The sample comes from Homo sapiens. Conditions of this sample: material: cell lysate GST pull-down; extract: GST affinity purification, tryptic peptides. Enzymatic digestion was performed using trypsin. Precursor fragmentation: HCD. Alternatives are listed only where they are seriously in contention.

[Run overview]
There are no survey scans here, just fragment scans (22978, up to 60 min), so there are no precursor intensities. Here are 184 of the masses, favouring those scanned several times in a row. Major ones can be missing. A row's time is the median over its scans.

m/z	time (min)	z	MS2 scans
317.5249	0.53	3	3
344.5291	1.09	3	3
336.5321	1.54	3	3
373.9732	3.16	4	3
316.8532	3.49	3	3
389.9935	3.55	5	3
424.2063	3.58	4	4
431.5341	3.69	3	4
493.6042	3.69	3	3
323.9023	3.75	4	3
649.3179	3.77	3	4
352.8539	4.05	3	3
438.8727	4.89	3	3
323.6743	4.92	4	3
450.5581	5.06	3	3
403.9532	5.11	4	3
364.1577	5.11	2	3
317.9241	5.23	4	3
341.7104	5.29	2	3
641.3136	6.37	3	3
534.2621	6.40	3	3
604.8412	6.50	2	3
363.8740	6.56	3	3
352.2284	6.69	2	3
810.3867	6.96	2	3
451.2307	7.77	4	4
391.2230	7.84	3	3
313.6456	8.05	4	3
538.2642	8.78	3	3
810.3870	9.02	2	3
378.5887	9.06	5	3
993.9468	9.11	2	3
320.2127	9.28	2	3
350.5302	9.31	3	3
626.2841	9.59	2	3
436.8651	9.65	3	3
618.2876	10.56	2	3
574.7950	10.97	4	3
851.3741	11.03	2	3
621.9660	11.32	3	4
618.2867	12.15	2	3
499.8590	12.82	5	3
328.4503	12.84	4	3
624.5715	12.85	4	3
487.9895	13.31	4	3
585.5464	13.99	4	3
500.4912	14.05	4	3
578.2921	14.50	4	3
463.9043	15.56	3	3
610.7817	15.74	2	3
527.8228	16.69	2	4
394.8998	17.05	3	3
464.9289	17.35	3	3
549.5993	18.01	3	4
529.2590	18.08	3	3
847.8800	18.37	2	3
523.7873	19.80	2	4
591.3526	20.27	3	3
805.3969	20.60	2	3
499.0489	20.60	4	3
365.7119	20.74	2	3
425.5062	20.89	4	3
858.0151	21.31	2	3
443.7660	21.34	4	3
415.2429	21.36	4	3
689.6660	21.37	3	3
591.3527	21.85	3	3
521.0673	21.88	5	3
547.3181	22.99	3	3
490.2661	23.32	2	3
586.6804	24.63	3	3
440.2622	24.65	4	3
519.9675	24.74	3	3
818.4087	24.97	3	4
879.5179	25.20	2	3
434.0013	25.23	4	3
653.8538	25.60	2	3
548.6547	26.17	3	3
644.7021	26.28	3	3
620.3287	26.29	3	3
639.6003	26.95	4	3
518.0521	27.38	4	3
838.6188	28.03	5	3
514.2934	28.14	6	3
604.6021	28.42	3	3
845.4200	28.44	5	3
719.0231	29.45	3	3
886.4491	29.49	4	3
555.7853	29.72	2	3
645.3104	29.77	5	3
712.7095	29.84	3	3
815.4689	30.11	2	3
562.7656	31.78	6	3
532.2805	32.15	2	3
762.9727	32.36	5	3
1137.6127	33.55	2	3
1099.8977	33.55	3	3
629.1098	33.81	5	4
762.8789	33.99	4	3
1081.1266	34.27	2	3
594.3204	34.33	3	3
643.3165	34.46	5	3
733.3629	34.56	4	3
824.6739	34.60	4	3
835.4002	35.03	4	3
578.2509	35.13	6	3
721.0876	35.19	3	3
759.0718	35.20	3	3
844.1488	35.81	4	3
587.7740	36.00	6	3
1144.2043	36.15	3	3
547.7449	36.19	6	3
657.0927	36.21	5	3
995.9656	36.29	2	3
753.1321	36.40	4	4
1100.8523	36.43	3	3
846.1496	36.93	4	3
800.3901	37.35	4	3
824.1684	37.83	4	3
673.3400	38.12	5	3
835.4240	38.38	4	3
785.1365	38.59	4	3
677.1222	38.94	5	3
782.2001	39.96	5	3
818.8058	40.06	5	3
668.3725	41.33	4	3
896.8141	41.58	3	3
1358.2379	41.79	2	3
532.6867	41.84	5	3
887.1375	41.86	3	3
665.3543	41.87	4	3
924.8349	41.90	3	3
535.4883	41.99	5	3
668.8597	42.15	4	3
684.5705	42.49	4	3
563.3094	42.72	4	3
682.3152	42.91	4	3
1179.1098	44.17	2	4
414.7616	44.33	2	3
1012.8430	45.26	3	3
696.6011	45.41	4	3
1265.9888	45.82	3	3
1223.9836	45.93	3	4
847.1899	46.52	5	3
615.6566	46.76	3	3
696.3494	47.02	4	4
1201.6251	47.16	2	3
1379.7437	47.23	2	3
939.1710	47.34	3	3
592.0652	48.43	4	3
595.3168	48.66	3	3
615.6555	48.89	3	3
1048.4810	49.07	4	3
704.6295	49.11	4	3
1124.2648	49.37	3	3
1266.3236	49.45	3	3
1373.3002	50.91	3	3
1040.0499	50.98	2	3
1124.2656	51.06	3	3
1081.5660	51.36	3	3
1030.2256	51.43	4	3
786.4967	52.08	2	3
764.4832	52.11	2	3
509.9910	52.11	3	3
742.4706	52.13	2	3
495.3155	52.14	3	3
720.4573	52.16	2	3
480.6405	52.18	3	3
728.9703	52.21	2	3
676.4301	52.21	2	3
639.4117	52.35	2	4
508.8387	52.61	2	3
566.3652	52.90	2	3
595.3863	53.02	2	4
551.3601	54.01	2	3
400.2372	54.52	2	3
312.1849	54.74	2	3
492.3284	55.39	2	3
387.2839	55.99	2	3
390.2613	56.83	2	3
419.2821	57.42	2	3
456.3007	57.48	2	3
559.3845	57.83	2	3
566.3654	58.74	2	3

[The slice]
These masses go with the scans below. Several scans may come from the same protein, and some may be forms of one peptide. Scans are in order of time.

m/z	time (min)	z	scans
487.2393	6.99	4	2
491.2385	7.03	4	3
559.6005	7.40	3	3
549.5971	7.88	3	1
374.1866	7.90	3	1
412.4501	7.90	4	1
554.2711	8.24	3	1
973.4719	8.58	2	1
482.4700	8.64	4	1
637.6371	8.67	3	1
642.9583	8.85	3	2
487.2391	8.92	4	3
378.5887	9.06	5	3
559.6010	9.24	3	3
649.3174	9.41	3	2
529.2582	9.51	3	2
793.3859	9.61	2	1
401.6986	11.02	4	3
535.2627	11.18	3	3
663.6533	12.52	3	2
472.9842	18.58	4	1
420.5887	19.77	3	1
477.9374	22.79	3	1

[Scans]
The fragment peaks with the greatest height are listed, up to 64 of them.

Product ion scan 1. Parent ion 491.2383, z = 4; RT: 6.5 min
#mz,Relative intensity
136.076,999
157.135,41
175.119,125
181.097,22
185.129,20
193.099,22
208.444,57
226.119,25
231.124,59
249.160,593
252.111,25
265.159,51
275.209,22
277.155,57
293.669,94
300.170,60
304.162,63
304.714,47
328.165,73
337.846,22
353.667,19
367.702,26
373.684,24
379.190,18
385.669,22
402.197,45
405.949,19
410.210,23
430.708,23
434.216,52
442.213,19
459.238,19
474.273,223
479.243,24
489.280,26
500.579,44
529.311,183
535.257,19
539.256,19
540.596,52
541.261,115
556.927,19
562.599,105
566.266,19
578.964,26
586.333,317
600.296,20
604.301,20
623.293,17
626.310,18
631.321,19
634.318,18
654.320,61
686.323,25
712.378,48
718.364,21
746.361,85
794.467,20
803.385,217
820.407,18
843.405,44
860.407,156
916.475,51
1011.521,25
Best hit: YIADKHNM[Oxidation]LGGC[Carbamidomethyl]PK[Carbamidomethyl]ER (70%)
Fragment annotation:
136.08	imm Y
157.14	int(IA-CO)
175.12	y1
185.13	int(IA)
249.16	a2
252.11	int(HN)
277.16	b2
293.67	y4²⁺
304.16	y2
373.68	y5²⁺
402.20	y6²⁺
430.71	y7²⁺
489.28	y3
500.58	y12³⁺
562.60	y14³⁺
586.33	y4
600.30	y15³⁺
654.32	y11-CH4SO²⁺
686.32	y11²⁺
746.36	y5
803.39	y6
843.41	y14²⁺
860.41	y7

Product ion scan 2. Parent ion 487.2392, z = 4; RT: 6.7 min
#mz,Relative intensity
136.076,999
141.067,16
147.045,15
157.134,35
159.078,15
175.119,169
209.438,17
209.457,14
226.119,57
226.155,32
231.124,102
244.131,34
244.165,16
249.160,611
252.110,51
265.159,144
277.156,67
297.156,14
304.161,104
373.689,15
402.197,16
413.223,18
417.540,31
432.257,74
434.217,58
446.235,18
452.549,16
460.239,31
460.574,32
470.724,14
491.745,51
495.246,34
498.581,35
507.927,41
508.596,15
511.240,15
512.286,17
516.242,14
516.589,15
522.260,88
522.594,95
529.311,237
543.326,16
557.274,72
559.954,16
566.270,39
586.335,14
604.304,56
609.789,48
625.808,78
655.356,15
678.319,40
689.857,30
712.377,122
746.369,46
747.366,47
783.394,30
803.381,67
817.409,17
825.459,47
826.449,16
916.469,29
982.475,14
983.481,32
Best hit: YIADKHNM[Carbamidomethyl]LGGC[Carbamidomethyl]PKER (55%); YIADKH[Carbamidomethyl]NMLGGC[Carbamidomethyl]PKER (15%)
Same sequence; the site is what is uncertain.
Fragment annotation for the leading candidate:
136.08	imm Y
175.12	y1
226.16	int(PK)
244.13	int(DK)
249.16	a2
252.11	int(HN)
265.16	y4²⁺
277.16	b2
304.16	y2
373.69	y6²⁺
402.20	y7²⁺
432.26	y3
452.55	y11³⁺
495.25	y12³⁺
512.29	y4-NH3
529.31	y4
557.27	y14³⁺
609.79	y10²⁺
678.32	y11²⁺
746.37	y6
803.38	y7
916.47	y8

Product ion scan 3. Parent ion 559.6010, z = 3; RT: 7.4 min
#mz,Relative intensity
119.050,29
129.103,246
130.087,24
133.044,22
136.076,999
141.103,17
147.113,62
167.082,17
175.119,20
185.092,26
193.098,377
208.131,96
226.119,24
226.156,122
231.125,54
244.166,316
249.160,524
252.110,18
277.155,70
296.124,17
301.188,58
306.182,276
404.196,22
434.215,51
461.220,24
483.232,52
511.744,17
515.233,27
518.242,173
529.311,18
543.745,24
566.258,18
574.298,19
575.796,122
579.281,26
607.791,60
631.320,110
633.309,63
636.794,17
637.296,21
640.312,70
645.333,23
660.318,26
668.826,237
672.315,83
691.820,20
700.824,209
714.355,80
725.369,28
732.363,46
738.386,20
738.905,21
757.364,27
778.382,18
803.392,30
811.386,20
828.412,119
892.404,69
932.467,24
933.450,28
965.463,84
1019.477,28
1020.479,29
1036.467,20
Best hit: YIADKH[Carbamidomethyl]NM[Oxidation]LGGC[Carbamidomethyl]PK (30%); YIADK[Carbamidomethyl]HNM[Oxidation]LGGC[Carbamidomethyl]PK (25%); YIAD[Carbamidomethyl]KHNM[Oxidation]LGGC[Carbamidomethyl]PK (10%)
Same sequence; the site is what is uncertain.
Fragment annotation for the leading candidate:
129.10	y1-H2O
130.09	y1-NH3
133.04	imm C(cam)
136.08	imm Y
147.11	y1
226.16	y2-H2O
244.17	y2
249.16	a2
277.16	b2
404.20	y3
461.22	y4
511.74	y9-CH4SO²⁺
515.23	b8-NH3²⁺
518.24	y5
543.75	y9²⁺
575.80	y10-CH4SO²⁺
607.79	y10²⁺
631.32	y6
637.30	b11²⁺
668.83	y12-CH4SO²⁺
691.82	y12-H2O²⁺
700.82	y12²⁺
725.37	y13-CH4SO²⁺
757.36	y13²⁺
892.40	y8

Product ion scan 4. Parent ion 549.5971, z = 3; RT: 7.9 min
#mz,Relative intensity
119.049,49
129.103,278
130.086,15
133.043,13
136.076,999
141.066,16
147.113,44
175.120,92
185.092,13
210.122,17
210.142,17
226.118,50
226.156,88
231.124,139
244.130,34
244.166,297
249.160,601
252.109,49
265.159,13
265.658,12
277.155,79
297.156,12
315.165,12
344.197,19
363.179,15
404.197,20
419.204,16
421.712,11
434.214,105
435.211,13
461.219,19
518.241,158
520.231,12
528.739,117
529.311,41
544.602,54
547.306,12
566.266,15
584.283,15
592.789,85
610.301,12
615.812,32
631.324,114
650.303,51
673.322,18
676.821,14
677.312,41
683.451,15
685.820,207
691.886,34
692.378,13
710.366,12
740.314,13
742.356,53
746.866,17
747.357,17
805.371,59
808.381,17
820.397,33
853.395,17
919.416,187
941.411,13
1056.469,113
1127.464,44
Best hit: no peptide assigned

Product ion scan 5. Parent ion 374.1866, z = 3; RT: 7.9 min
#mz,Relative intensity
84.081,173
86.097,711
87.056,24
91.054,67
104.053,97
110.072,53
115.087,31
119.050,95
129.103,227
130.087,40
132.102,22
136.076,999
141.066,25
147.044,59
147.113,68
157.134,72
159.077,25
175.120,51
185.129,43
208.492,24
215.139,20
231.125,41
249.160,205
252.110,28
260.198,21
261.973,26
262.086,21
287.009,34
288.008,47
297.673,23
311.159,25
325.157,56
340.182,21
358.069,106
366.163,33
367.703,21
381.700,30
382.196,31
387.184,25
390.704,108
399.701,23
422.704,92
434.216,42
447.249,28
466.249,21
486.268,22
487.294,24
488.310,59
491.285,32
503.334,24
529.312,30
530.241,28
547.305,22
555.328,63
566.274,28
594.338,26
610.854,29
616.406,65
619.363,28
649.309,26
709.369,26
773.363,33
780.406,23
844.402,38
Best hit: YIADKHNM[Oxidation]L (30%)
Fragment annotation:
84.08	imm K-NH3
86.10	imm L/I
87.06	imm N
104.05	imm M
110.07	imm H
132.10	y1
136.08	imm Y
157.13	int(IA-CO)
185.13	int(IA)
215.14	y2-CH4SO
249.16	a2
252.11	int(HN)
262.09	int(NM[Oxidation])
387.18	y6²⁺
390.70	y7-CH4SO²⁺
422.70	y7²⁺
530.24	y4
594.34	y5-CH4SO
709.37	y6-CH4SO
773.36	y6
780.41	y7-CH4SO
844.40	y7

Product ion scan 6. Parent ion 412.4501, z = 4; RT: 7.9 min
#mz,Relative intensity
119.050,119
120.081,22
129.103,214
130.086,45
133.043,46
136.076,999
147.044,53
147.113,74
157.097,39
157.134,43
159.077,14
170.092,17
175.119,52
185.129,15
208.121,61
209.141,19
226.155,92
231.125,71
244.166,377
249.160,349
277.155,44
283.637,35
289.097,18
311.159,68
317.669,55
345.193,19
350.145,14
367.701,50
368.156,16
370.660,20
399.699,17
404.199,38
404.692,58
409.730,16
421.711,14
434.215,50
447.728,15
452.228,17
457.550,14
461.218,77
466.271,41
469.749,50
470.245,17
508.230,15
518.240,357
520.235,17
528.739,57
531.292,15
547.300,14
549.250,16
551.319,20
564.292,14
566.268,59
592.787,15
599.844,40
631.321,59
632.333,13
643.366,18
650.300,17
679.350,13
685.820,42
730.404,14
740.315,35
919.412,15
Best hit: unidentified

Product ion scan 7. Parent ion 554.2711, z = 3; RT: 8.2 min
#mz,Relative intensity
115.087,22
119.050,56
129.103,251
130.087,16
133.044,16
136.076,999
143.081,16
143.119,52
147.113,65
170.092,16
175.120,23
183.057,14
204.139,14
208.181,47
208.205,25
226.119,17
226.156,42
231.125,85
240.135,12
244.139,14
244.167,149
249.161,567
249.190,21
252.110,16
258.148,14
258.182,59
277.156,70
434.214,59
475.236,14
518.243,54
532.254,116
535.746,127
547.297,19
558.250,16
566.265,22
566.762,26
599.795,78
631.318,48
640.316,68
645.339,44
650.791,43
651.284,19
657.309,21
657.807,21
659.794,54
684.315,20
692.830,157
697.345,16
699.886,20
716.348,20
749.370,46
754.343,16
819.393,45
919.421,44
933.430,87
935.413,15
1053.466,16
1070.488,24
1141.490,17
Best hit: YIADKHNM[Carbamidomethyl]LGGC[Carbamidomethyl]PK (85%)
Fragment annotation:
129.10	y1-H2O
130.09	y1-NH3
133.04	imm C(cam)
136.08	imm Y
147.11	y1
226.16	y2-H2O
244.17	y2
249.16	a2
252.11	int(HN)
277.16	b2
518.24	y5
535.75	y9²⁺
599.80	y10²⁺
631.32	y6
657.31	y11²⁺
657.81	y11²⁺ isotope
684.32	y12-NH3²⁺
692.83	y12²⁺
749.37	y13²⁺
819.39	y7
933.43	y8
1053.47	y9-NH3
1070.49	y9

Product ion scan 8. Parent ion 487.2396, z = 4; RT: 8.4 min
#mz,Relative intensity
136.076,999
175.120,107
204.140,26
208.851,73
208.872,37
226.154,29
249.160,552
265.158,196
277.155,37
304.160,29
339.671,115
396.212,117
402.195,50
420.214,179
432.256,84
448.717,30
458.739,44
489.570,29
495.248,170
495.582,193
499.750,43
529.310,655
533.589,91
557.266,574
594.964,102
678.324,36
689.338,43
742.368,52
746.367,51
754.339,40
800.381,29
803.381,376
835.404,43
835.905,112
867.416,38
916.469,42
Relative to scan 7, this peptide measures about 285.14 Da heavier. Shared peaks include scan 7's b2. Shifted by that mass, divided by the ion's charge: that scan's y1 to 432.26 (y3 here), y2 to 529.31 (y4 here), y5 to 803.38 (y7 here), y6 to 916.47 (y8 here), y9²⁺ to 678.32 (y11²⁺ here).
Best hit: YIADKH[Carbamidomethyl]NMLGGC[Carbamidomethyl]PKER (50%); YIADK[Carbamidomethyl]HNMLGGC[Carbamidomethyl]PKER (15%); YIADKHNM[Carbamidomethyl]LGGC[Carbamidomethyl]PKER (5%)
Same sequence; the site is what is uncertain.
Fragment annotation for the leading candidate:
136.08	imm Y
175.12	y1
226.15	int(PK)
249.16	a2
265.16	y4²⁺
277.16	b2
304.16	y2
402.20	y7²⁺
432.26	y3
458.74	y8²⁺
495.25	y12³⁺
495.58	y12³⁺ isotope
529.31	y4
533.59	y13³⁺
557.27	y14³⁺
594.96	y15³⁺
678.32	y11²⁺
689.34	y5
742.37	y12²⁺
746.37	y6
803.38	y7
835.40	y14²⁺
916.47	y8

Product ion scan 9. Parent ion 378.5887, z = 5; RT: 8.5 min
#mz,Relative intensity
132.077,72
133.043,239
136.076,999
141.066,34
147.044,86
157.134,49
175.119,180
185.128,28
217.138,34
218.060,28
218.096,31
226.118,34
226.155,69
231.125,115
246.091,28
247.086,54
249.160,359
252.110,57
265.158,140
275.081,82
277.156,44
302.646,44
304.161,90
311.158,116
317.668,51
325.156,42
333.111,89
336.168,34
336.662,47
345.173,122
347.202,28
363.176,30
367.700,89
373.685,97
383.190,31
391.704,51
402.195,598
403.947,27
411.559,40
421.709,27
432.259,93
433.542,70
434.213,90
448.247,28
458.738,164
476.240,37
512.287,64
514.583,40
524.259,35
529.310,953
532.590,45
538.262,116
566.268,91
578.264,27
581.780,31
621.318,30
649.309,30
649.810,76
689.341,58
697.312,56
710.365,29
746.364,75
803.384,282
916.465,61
Compared with scan 7, this peptide measures about 228.12 Da heavier. Shared peaks include scan 7's b2. Moved by the same mass, divided by the ion's charge: scan 7's y5 to 746.36 (y6 here), y9²⁺ to 649.81 (y11²⁺ here).
Best hit: YIADKHNMLGGC[Carbamidomethyl]PKER (99%)
Fragment annotation:
133.04	imm C(cam)
136.08	imm Y
157.13	int(IA-CO)
175.12	y1
185.13	int(IA)
218.06	int(GC[Carbamidomethyl])
218.10	int(NM-CO)
226.16	int(PK)
246.09	int(NM)
249.16	a2
252.11	int(HN)
265.16	y4²⁺
275.08	int(GGC[Carbamidomethyl])
277.16	b2
304.16	y2
325.16	b8³⁺
336.17	y5-H2O²⁺
336.66	y5-NH3²⁺
345.17	y5²⁺
373.69	y6²⁺
402.20	y7²⁺
421.71	b7²⁺
432.26	y3
433.54	y11³⁺
458.74	y8²⁺
476.24	y12³⁺
512.29	y4-NH3
514.58	y13³⁺
524.26	y9²⁺
529.31	y4
538.26	y14³⁺
649.81	y11²⁺
689.34	y5
710.37	b6-H2O
746.36	y6
803.38	y7
916.47	y8

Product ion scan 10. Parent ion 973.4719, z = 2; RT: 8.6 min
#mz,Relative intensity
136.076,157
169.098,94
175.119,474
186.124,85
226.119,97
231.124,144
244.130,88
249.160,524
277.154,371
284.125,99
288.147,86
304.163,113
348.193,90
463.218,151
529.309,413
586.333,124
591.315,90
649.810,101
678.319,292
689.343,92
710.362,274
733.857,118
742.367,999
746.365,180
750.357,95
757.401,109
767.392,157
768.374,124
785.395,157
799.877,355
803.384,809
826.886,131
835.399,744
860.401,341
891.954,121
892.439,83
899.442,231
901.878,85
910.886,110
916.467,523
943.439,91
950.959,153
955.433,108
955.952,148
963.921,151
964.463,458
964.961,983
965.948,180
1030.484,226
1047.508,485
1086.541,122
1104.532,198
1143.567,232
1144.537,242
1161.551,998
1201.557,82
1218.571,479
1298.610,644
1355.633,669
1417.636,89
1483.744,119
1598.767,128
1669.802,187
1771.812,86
Relative to scan 9, the neutral mass is about 57.02 Da heavier. Recurring here: that scan's b2, y1, y2, y4, y5, y6, y7 and y8. Shifted by that mass, divided by the ion's charge: scan 9's y11²⁺ to 678.32.
Best hit: YIADKH[Carbamidomethyl]NMLGGC[Carbamidomethyl]PKER (65%); YIADK[Carbamidomethyl]HNMLGGC[Carbamidomethyl]PKER (10%)
Same sequence; the site is what is uncertain.
Fragment annotation for the leading candidate:
136.08	imm Y
175.12	y1
244.13	int(DK)
249.16	a2
277.15	b2
304.16	y2
348.19	b3
463.22	b4
529.31	y4
591.32	b5
678.32	y11²⁺
689.34	y5
733.86	y12-NH3²⁺
742.37	y12²⁺
746.37	y6
757.40	a6
767.39	b6-H2O
768.37	b6-NH3
785.40	b6
799.88	y13²⁺
803.38	y7
826.89	y14-NH3²⁺
835.40	y14²⁺
899.44	b7
916.47	y8
964.46	p-H2O²⁺
964.96	p-NH3²⁺
1030.48	b8
1047.51	y9
1143.57	b9
1144.54	y10-NH3
1161.55	y10
1355.63	y11
1417.64	b12
1483.74	y12
1598.77	y13
1669.80	y14
1771.81	b15

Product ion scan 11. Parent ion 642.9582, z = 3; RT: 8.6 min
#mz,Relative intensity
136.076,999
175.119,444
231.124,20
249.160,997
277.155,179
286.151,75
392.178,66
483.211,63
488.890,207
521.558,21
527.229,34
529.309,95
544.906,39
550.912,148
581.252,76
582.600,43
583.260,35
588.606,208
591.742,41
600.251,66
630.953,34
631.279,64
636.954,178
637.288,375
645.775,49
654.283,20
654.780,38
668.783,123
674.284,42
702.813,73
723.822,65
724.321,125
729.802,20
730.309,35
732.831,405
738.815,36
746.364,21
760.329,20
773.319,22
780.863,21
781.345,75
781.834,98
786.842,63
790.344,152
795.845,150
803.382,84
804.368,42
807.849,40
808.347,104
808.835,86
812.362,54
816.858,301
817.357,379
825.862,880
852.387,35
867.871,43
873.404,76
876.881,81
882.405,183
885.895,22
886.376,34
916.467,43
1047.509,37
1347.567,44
Best hit: unknown

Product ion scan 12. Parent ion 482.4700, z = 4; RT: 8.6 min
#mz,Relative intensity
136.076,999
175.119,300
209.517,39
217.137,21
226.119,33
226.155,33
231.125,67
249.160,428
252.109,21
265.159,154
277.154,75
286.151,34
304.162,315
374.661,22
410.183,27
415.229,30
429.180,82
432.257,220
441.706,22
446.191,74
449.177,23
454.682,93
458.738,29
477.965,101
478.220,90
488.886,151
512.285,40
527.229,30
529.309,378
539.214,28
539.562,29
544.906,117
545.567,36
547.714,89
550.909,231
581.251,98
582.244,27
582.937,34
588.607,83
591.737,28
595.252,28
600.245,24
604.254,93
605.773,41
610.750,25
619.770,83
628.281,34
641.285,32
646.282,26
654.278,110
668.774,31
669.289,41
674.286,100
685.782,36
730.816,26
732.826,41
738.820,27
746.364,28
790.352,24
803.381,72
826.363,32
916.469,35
Best hit: none found

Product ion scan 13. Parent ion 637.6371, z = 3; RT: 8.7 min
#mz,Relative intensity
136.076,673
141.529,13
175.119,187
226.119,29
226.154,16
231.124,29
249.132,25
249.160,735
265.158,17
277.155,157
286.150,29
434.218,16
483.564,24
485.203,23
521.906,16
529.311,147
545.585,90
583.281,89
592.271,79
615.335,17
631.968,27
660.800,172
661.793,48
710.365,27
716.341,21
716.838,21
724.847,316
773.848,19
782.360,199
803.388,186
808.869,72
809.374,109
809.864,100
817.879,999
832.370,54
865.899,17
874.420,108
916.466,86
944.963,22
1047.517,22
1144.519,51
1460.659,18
Best hit: no reliable match

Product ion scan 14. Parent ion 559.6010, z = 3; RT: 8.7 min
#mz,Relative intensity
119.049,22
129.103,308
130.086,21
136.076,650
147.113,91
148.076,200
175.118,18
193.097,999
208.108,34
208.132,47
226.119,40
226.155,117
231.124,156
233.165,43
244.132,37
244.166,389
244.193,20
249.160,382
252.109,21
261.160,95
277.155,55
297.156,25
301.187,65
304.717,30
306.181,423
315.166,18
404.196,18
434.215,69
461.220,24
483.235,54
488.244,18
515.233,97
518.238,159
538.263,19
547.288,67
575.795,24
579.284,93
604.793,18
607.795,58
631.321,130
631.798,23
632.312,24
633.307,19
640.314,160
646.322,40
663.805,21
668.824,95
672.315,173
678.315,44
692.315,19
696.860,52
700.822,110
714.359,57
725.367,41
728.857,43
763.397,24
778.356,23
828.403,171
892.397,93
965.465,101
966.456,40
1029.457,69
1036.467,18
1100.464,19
Relative to scan 7, this peptide measures about 15.99 Da heavier. Shared peaks include that scan's y1, y2, y5 and y6.
Best hit: [Carbamidomethyl]-YIADKHNM[Oxidation]LGGC[Carbamidomethyl]PK (50%); YIADK[Carbamidomethyl]HNM[Oxidation]LGGC[Carbamidomethyl]PK (15%); YIAD[Carbamidomethyl]KHNM[Oxidation]LGGC[Carbamidomethyl]PK (10%)
Same sequence; the site is what is uncertain.
Fragment annotation for the leading candidate:
129.10	y1-H2O
130.09	y1-NH3
136.08	imm Y
147.11	y1
193.10	a1
226.16	y2-H2O
244.17	y2
252.11	int(HN)
306.18	a2
315.17	int(ADK)
404.20	y3
461.22	y4
483.24	y9-CH4SO²⁺
515.23	y9²⁺
518.24	y5
579.28	y10²⁺
631.32	y6
640.31	y12-CH4SO²⁺
663.81	y12-NH3²⁺
672.32	y12²⁺
696.86	y13-CH4SO²⁺
714.36	y7-CH4SO
728.86	y13²⁺
778.36	y7
828.40	y8-CH4SO
892.40	y8
965.47	y9-CH4SO
1029.46	y9

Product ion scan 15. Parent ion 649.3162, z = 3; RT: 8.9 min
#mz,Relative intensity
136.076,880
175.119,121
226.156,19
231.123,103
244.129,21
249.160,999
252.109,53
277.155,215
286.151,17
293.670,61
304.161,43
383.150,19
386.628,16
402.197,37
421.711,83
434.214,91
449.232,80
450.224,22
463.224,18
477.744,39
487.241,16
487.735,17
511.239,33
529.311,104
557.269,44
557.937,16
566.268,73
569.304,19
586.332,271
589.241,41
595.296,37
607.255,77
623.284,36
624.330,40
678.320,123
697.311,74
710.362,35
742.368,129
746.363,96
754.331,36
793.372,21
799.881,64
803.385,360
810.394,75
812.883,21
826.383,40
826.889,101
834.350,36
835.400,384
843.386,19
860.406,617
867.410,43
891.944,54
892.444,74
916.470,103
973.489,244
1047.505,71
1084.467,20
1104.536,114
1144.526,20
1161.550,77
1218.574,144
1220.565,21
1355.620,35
Compared with scan 9, this peptide measures about 57.02 Da heavier. Shared peaks include that scan's b2, b7²⁺, y1 and y2. Moved by the same mass, divided by the ion's charge: scan 9's y4 to 586.33, y4²⁺ to 293.67, y5 to 746.36, y6 to 803.39, y6²⁺ to 402.20.
Best hit: YIADKHNMLGGC[Carbamidomethyl]PK[Carbamidomethyl]ER (70%)
Fragment annotation:
136.08	imm Y
175.12	y1
244.13	int(DK)
249.16	a2
252.11	int(HN)
277.16	b2
286.15	y2-H2O
293.67	y4²⁺
304.16	y2
383.15	int(HNM)
402.20	y6²⁺
421.71	b7²⁺
463.22	b4
557.27	y14³⁺
569.30	y4-NH3
586.33	y4
678.32	y11²⁺
710.36	b6-H2O
742.37	y12²⁺
746.36	y5
799.88	y13²⁺
803.39	y6
812.88	b14-H2O²⁺
826.89	y14-NH3²⁺
835.40	y14²⁺
843.39	y7-NH3
860.41	y7
891.94	y15²⁺
892.44	y15²⁺ isotope
973.49	y8
1104.54	y9
1218.57	y10

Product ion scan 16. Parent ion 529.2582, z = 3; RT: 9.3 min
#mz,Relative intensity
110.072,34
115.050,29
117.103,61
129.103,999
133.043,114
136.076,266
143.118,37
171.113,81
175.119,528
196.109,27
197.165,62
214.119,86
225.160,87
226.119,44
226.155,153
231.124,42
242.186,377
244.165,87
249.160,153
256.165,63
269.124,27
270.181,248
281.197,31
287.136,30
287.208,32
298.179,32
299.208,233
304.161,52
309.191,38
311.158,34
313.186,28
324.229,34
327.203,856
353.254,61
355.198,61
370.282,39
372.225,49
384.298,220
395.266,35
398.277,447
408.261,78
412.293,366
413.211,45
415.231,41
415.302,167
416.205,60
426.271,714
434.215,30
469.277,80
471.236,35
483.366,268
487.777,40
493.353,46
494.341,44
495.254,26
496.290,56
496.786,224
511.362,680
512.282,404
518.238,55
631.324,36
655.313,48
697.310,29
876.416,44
Best hit: YIAD[Dehydrated]KHNMLGGC[Carbamidomethyl]PK (35%)
Fragment annotation:
110.07	imm H
129.10	y1-H2O
133.04	imm C(cam)
136.08	imm Y
226.16	y2-H2O
244.17	y2
249.16	a2
518.24	y5
631.32	y6
655.31	y12²⁺
876.42	y8

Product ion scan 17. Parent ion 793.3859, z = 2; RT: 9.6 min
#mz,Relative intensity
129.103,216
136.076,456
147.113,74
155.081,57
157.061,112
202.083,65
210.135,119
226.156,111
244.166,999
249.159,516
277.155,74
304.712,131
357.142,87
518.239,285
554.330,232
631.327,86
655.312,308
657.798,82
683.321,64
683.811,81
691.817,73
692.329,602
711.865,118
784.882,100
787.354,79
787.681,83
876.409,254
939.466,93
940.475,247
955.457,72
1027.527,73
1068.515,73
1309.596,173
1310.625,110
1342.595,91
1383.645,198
Compared with scan 7, the neutral mass is about 75.03 Da lighter. The peaks in common include scan 7's b2, y1, y2, y5 and y6. Moved by the same mass, divided by the ion's charge: that scan's y12²⁺ to 655.31, y13²⁺ to 711.87.
Best hit: YIAD[Dehydrated]KHNMLGGC[Carbamidomethyl]PK (85%)
Fragment annotation:
129.10	y1-H2O
136.08	imm Y
147.11	y1
226.16	y2-H2O
244.17	y2
249.16	a2
277.16	b2
518.24	y5
631.33	y6
655.31	y12²⁺
711.87	y13²⁺
784.88	p-NH3²⁺
876.41	y8
955.46	b8
1068.52	b9
1309.60	y12
1342.60	b12

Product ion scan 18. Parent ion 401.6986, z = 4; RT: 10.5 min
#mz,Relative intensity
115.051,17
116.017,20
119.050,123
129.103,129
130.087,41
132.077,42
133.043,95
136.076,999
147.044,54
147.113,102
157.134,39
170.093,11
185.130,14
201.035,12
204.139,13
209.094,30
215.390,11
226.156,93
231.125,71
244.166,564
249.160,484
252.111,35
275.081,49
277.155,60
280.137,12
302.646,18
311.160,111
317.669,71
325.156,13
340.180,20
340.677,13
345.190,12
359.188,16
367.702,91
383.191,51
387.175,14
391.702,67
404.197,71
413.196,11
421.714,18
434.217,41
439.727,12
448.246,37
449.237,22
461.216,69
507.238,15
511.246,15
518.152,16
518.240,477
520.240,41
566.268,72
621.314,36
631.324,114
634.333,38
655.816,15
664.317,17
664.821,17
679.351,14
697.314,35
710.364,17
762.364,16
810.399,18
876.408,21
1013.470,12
Relative to scan 7, this peptide measures about 57.03 Da lighter. Recurring here: scan 7's b2, y1, y2, y5 and y6. Moved by the same mass, divided by the ion's charge: scan 7's y7 to 762.36, y8 to 876.41, y9 to 1013.47, y9²⁺ to 507.24, y12²⁺ to 664.32.
Best hit: YIADKHNMLGGC[Carbamidomethyl]PK (99%)
Fragment annotation:
115.05	int(GG)
129.10	y1-H2O
130.09	y1-NH3
133.04	imm C(cam)
136.08	imm Y
147.11	y1
157.13	int(IA-CO)
185.13	int(IA)
226.16	y2-H2O
244.17	y2
249.16	a2
252.11	int(HN)
275.08	int(GGC[Carbamidomethyl])
277.16	b2
325.16	b8³⁺
387.18	y3-NH3
404.20	y3
413.20	b7-NH3²⁺
421.71	b7²⁺
461.22	y4
507.24	y9²⁺
511.25	int(KHNM)
518.24	y5
631.32	y6
664.32	y12²⁺
664.82	y12²⁺ isotope
710.36	b6-H2O
762.36	y7
876.41	y8
1013.47	y9

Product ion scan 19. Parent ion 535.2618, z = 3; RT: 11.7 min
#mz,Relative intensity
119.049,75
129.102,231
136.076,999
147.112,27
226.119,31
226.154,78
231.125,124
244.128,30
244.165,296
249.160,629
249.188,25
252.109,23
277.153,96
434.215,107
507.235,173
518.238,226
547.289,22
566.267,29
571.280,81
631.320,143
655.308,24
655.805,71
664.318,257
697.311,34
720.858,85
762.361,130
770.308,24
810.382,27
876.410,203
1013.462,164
Same neutral mass as scan 18, at another charge. Recurring here: that scan's y2, y5, y6, y7, y8, y9, y9²⁺ and y12²⁺.
Best hit: YIADKHNMLGGC[Carbamidomethyl]PK (99%)
Fragment annotation:
129.10	y1-H2O
136.08	imm Y
147.11	y1
226.15	y2-H2O
244.13	int(DK)
244.17	y2
249.16	a2
252.11	int(HN)
277.15	b2
507.24	y9²⁺
518.24	y5
571.28	y10²⁺
631.32	y6
655.31	y12-H2O²⁺
655.81	y12-NH3²⁺
664.32	y12²⁺
720.86	y13²⁺
762.36	y7
876.41	y8
1013.46	y9

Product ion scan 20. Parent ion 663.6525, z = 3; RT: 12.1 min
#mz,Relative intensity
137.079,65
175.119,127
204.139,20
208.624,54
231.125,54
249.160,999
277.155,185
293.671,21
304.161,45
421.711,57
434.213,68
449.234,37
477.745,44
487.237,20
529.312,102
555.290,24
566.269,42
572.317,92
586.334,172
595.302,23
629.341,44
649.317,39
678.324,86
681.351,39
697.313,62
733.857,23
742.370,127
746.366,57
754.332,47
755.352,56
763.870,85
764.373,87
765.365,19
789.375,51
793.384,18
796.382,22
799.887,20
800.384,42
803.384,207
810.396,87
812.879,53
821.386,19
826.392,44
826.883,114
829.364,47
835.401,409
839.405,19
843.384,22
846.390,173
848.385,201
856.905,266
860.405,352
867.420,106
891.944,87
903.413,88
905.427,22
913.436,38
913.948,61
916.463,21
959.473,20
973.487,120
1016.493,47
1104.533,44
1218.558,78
Relative to scan 9, the neutral mass is about 100.03 Da heavier. The peaks in common include scan 9's b2, b7²⁺, y1 and y2. Moved by the same mass: scan 9's y4 to 629.34, y5 to 789.38, y6 to 846.39, y7 to 903.41, y8 to 1016.49.
Best hit: YIADKHNMLGGC[Carbamidomethyl]PK[Succinyl]ER (70%)
Fragment annotation:
175.12	y1
249.16	a2
277.16	b2
304.16	y2
421.71	b7²⁺
487.24	b8²⁺
629.34	y4
755.35	y12-NH3²⁺
763.87	y12²⁺
764.37	y12²⁺ isotope
789.38	y5
812.88	y13-NH3²⁺
821.39	y13²⁺
829.36	y6-NH3
843.38	b14²⁺
846.39	y6
848.39	y14-NH3²⁺
856.91	y14²⁺
903.41	y7
913.44	y15²⁺
1016.49	y8

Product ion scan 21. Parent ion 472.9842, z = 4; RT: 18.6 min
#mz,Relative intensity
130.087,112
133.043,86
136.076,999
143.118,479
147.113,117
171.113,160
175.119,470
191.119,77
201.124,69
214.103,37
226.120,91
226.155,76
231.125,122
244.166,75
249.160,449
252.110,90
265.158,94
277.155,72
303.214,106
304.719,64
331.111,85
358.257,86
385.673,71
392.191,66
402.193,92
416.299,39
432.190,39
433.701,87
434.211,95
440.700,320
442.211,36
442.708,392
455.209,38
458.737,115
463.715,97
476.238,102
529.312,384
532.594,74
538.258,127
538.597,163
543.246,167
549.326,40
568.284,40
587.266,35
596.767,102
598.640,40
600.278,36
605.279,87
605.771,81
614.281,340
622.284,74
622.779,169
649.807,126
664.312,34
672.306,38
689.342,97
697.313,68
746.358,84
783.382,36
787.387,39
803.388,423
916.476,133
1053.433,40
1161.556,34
Same neutral mass as scan 9, at another charge, but 10 min later. The peaks in common include scan 9's y6, y7, y7²⁺, y8, y8²⁺, y11²⁺, y12³⁺ and y14³⁺.
Best hit: YIADKHNMLGGC[Carbamidomethyl]PKER (98%)
Fragment annotation:
133.04	imm C(cam)
136.08	imm Y
143.12	int(LG-CO)
171.11	int(LG)
175.12	y1
226.16	int(PK)
249.16	a2
252.11	int(HN)
265.16	y4²⁺
277.16	b2
402.19	y7²⁺
458.74	y8²⁺
476.24	y12³⁺
529.31	y4
538.26	y14³⁺
538.60	y14³⁺ isotope
649.81	y11²⁺
672.31	y5-NH3
689.34	y5
746.36	y6
803.39	y7
916.48	y8
1161.56	y10

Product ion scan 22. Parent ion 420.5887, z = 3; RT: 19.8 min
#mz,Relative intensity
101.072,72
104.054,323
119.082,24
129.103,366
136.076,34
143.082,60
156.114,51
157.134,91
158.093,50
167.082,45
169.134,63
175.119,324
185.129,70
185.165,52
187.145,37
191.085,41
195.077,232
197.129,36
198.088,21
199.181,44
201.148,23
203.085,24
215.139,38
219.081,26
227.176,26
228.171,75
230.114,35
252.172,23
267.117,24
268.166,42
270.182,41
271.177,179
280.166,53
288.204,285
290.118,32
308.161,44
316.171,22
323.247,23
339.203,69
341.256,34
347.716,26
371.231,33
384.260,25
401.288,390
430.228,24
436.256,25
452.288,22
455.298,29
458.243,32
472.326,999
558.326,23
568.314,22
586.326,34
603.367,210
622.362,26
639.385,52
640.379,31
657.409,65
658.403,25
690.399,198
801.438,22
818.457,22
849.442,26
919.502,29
Best hit: VKLTQSMAIIR (98%)
Fragment annotation:
101.07	imm Q
104.05	imm M
157.13	int(AI-CO)
158.09	y1-NH3
175.12	y1
185.13	int(AI)
187.15	int(LT-CO)
191.09	int(SM-CO)
197.13	int(LT-H2O)
199.18	int(II-CO)
201.15	y3²⁺
203.09	int(MA)
215.14	int(LT)
219.08	int(SM)
227.18	int(II)
228.17	b2
230.11	int(TQ)
271.18	y2-NH3
288.20	y2
290.12	int(SMA)
316.17	int(MAI)
323.25	b3-H2O
341.26	b3
384.26	y3-NH3
401.29	y3
430.23	int(LTQS)
455.30	y4-NH3
472.33	y4
603.37	y5
639.39	b6-H2O
690.40	y6
801.44	y7-NH3
818.46	y7
919.50	y8

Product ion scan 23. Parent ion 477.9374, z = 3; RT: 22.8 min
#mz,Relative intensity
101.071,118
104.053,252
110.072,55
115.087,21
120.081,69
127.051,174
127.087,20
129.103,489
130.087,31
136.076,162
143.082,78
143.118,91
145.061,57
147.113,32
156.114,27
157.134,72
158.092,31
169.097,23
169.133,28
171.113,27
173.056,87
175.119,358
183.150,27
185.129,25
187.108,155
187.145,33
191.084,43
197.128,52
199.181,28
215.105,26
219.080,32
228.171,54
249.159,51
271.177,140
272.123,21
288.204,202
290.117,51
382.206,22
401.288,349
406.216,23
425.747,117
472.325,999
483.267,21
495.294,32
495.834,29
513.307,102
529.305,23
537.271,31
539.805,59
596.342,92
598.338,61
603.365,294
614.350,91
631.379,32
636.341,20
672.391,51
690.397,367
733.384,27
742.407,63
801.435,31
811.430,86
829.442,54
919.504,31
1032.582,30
Relative to scan 22, this peptide measures about 172.05 Da heavier. Shared peaks include that scan's y1, y2, y3, y4, y5, y6 and y8. Moved by the same mass: scan 22's b3 to 513.31 (b5 here).
Best hit: GDVKLTQSMAIIR (99%)
Fragment annotation:
101.07	imm Q
104.05	imm M
145.06	a2
157.13	int(AI-CO)
158.09	y1-NH3
173.06	b2
175.12	y1
185.13	int(AI)
187.11	int(DV-CO)
191.08	int(SM-CO)
215.11	int(DV)
219.08	int(SM)
228.17	int(VK)
271.18	y2-NH3
272.12	b3
288.20	y2
290.12	int(SMA)
382.21	b4-H2O
401.29	y3
406.22	b8-H2O²⁺
472.33	y4
495.29	b5-H2O
513.31	b5
596.34	b6-H2O
603.37	y5
614.35	b6
672.39	y6-H2O
690.40	y6
742.41	b7
801.44	y7-NH3
811.43	b8-H2O
829.44	b8
919.50	y8
1032.58	y9

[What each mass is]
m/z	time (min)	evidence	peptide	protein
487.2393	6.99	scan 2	YIADKHNM[Carbamidomethyl]LGGC[Carbamidomethyl]PKER (uncertain)	Glutathione S-transferase class-mu 26 kDa isozyme (P08515), if the peptide is right
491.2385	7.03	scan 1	YIADKHNM[Oxidation]LGGC[Carbamidomethyl]PK[Carbamidomethyl]ER (uncertain)	Glutathione S-transferase class-mu 26 kDa isozyme (P08515), if the peptide is right
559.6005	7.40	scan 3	YIADKH[Carbamidomethyl]NM[Oxidation]LGGC[Carbamidomethyl]PK (only a guess)	Glutathione S-transferase class-mu 26 kDa isozyme (P08515), if the peptide is right
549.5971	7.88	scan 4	unlabelled	-
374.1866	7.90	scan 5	YIADKHNM[Oxidation]L (only a guess)	Glutathione S-transferase class-mu 26 kDa isozyme (P08515), if the peptide is right
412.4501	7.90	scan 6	unlabelled	-
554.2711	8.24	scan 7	YIADKHNM[Carbamidomethyl]LGGC[Carbamidomethyl]PK	Glutathione S-transferase class-mu 26 kDa isozyme (P08515)
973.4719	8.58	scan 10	YIADKH[Carbamidomethyl]NMLGGC[Carbamidomethyl]PKER (uncertain)	Glutathione S-transferase class-mu 26 kDa isozyme (P08515), if the peptide is right
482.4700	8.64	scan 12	unlabelled	-
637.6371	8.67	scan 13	unlabelled	-
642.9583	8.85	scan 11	unlabelled	-
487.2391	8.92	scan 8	YIADKH[Carbamidomethyl]NMLGGC[Carbamidomethyl]PKER (uncertain)	Glutathione S-transferase class-mu 26 kDa isozyme (P08515), if the peptide is right
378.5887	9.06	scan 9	YIADKHNMLGGC[Carbamidomethyl]PKER	Glutathione S-transferase class-mu 26 kDa isozyme (P08515)
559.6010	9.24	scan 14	[Carbamidomethyl]-YIADKHNM[Oxidation]LGGC[Carbamidomethyl]PK (uncertain)	Glutathione S-transferase class-mu 26 kDa isozyme (P08515), if the peptide is right
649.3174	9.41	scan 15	YIADKHNMLGGC[Carbamidomethyl]PK[Carbamidomethyl]ER (uncertain)	Glutathione S-transferase class-mu 26 kDa isozyme (P08515), if the peptide is right
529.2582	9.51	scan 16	YIAD[Dehydrated]KHNMLGGC[Carbamidomethyl]PK (only a guess)	Glutathione S-transferase class-mu 26 kDa isozyme (P08515), if the peptide is right
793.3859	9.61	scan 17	YIAD[Dehydrated]KHNMLGGC[Carbamidomethyl]PK	Glutathione S-transferase class-mu 26 kDa isozyme (P08515)
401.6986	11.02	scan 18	YIADKHNMLGGC[Carbamidomethyl]PK	Glutathione S-transferase class-mu 26 kDa isozyme (P08515)
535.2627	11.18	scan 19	YIADKHNMLGGC[Carbamidomethyl]PK	Glutathione S-transferase class-mu 26 kDa isozyme (P08515)
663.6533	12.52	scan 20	YIADKHNMLGGC[Carbamidomethyl]PK[Succinyl]ER (uncertain)	Glutathione S-transferase class-mu 26 kDa isozyme (P08515), if the peptide is right
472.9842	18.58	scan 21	YIADKHNMLGGC[Carbamidomethyl]PKER	Glutathione S-transferase class-mu 26 kDa isozyme (P08515)
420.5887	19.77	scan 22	VKLTQSMAIIR	Glutathione S-transferase class-mu 26 kDa isozyme (P08515)
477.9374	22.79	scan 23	GDVKLTQSMAIIR	Glutathione S-transferase class-mu 26 kDa isozyme (P08515)

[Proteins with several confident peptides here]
- Scans 7, 9, 17, 18, 19, 21, 22 and 23: 4 peptides of Glutathione S-transferase class-mu 26 kDa isozyme (P08515, Schistosoma japonicum). These scans cover residues 61-89 of its 218 residues. Scans 1, 2, 3, 5, 8, 10, 14, 15, 16 and 20 may belong here too.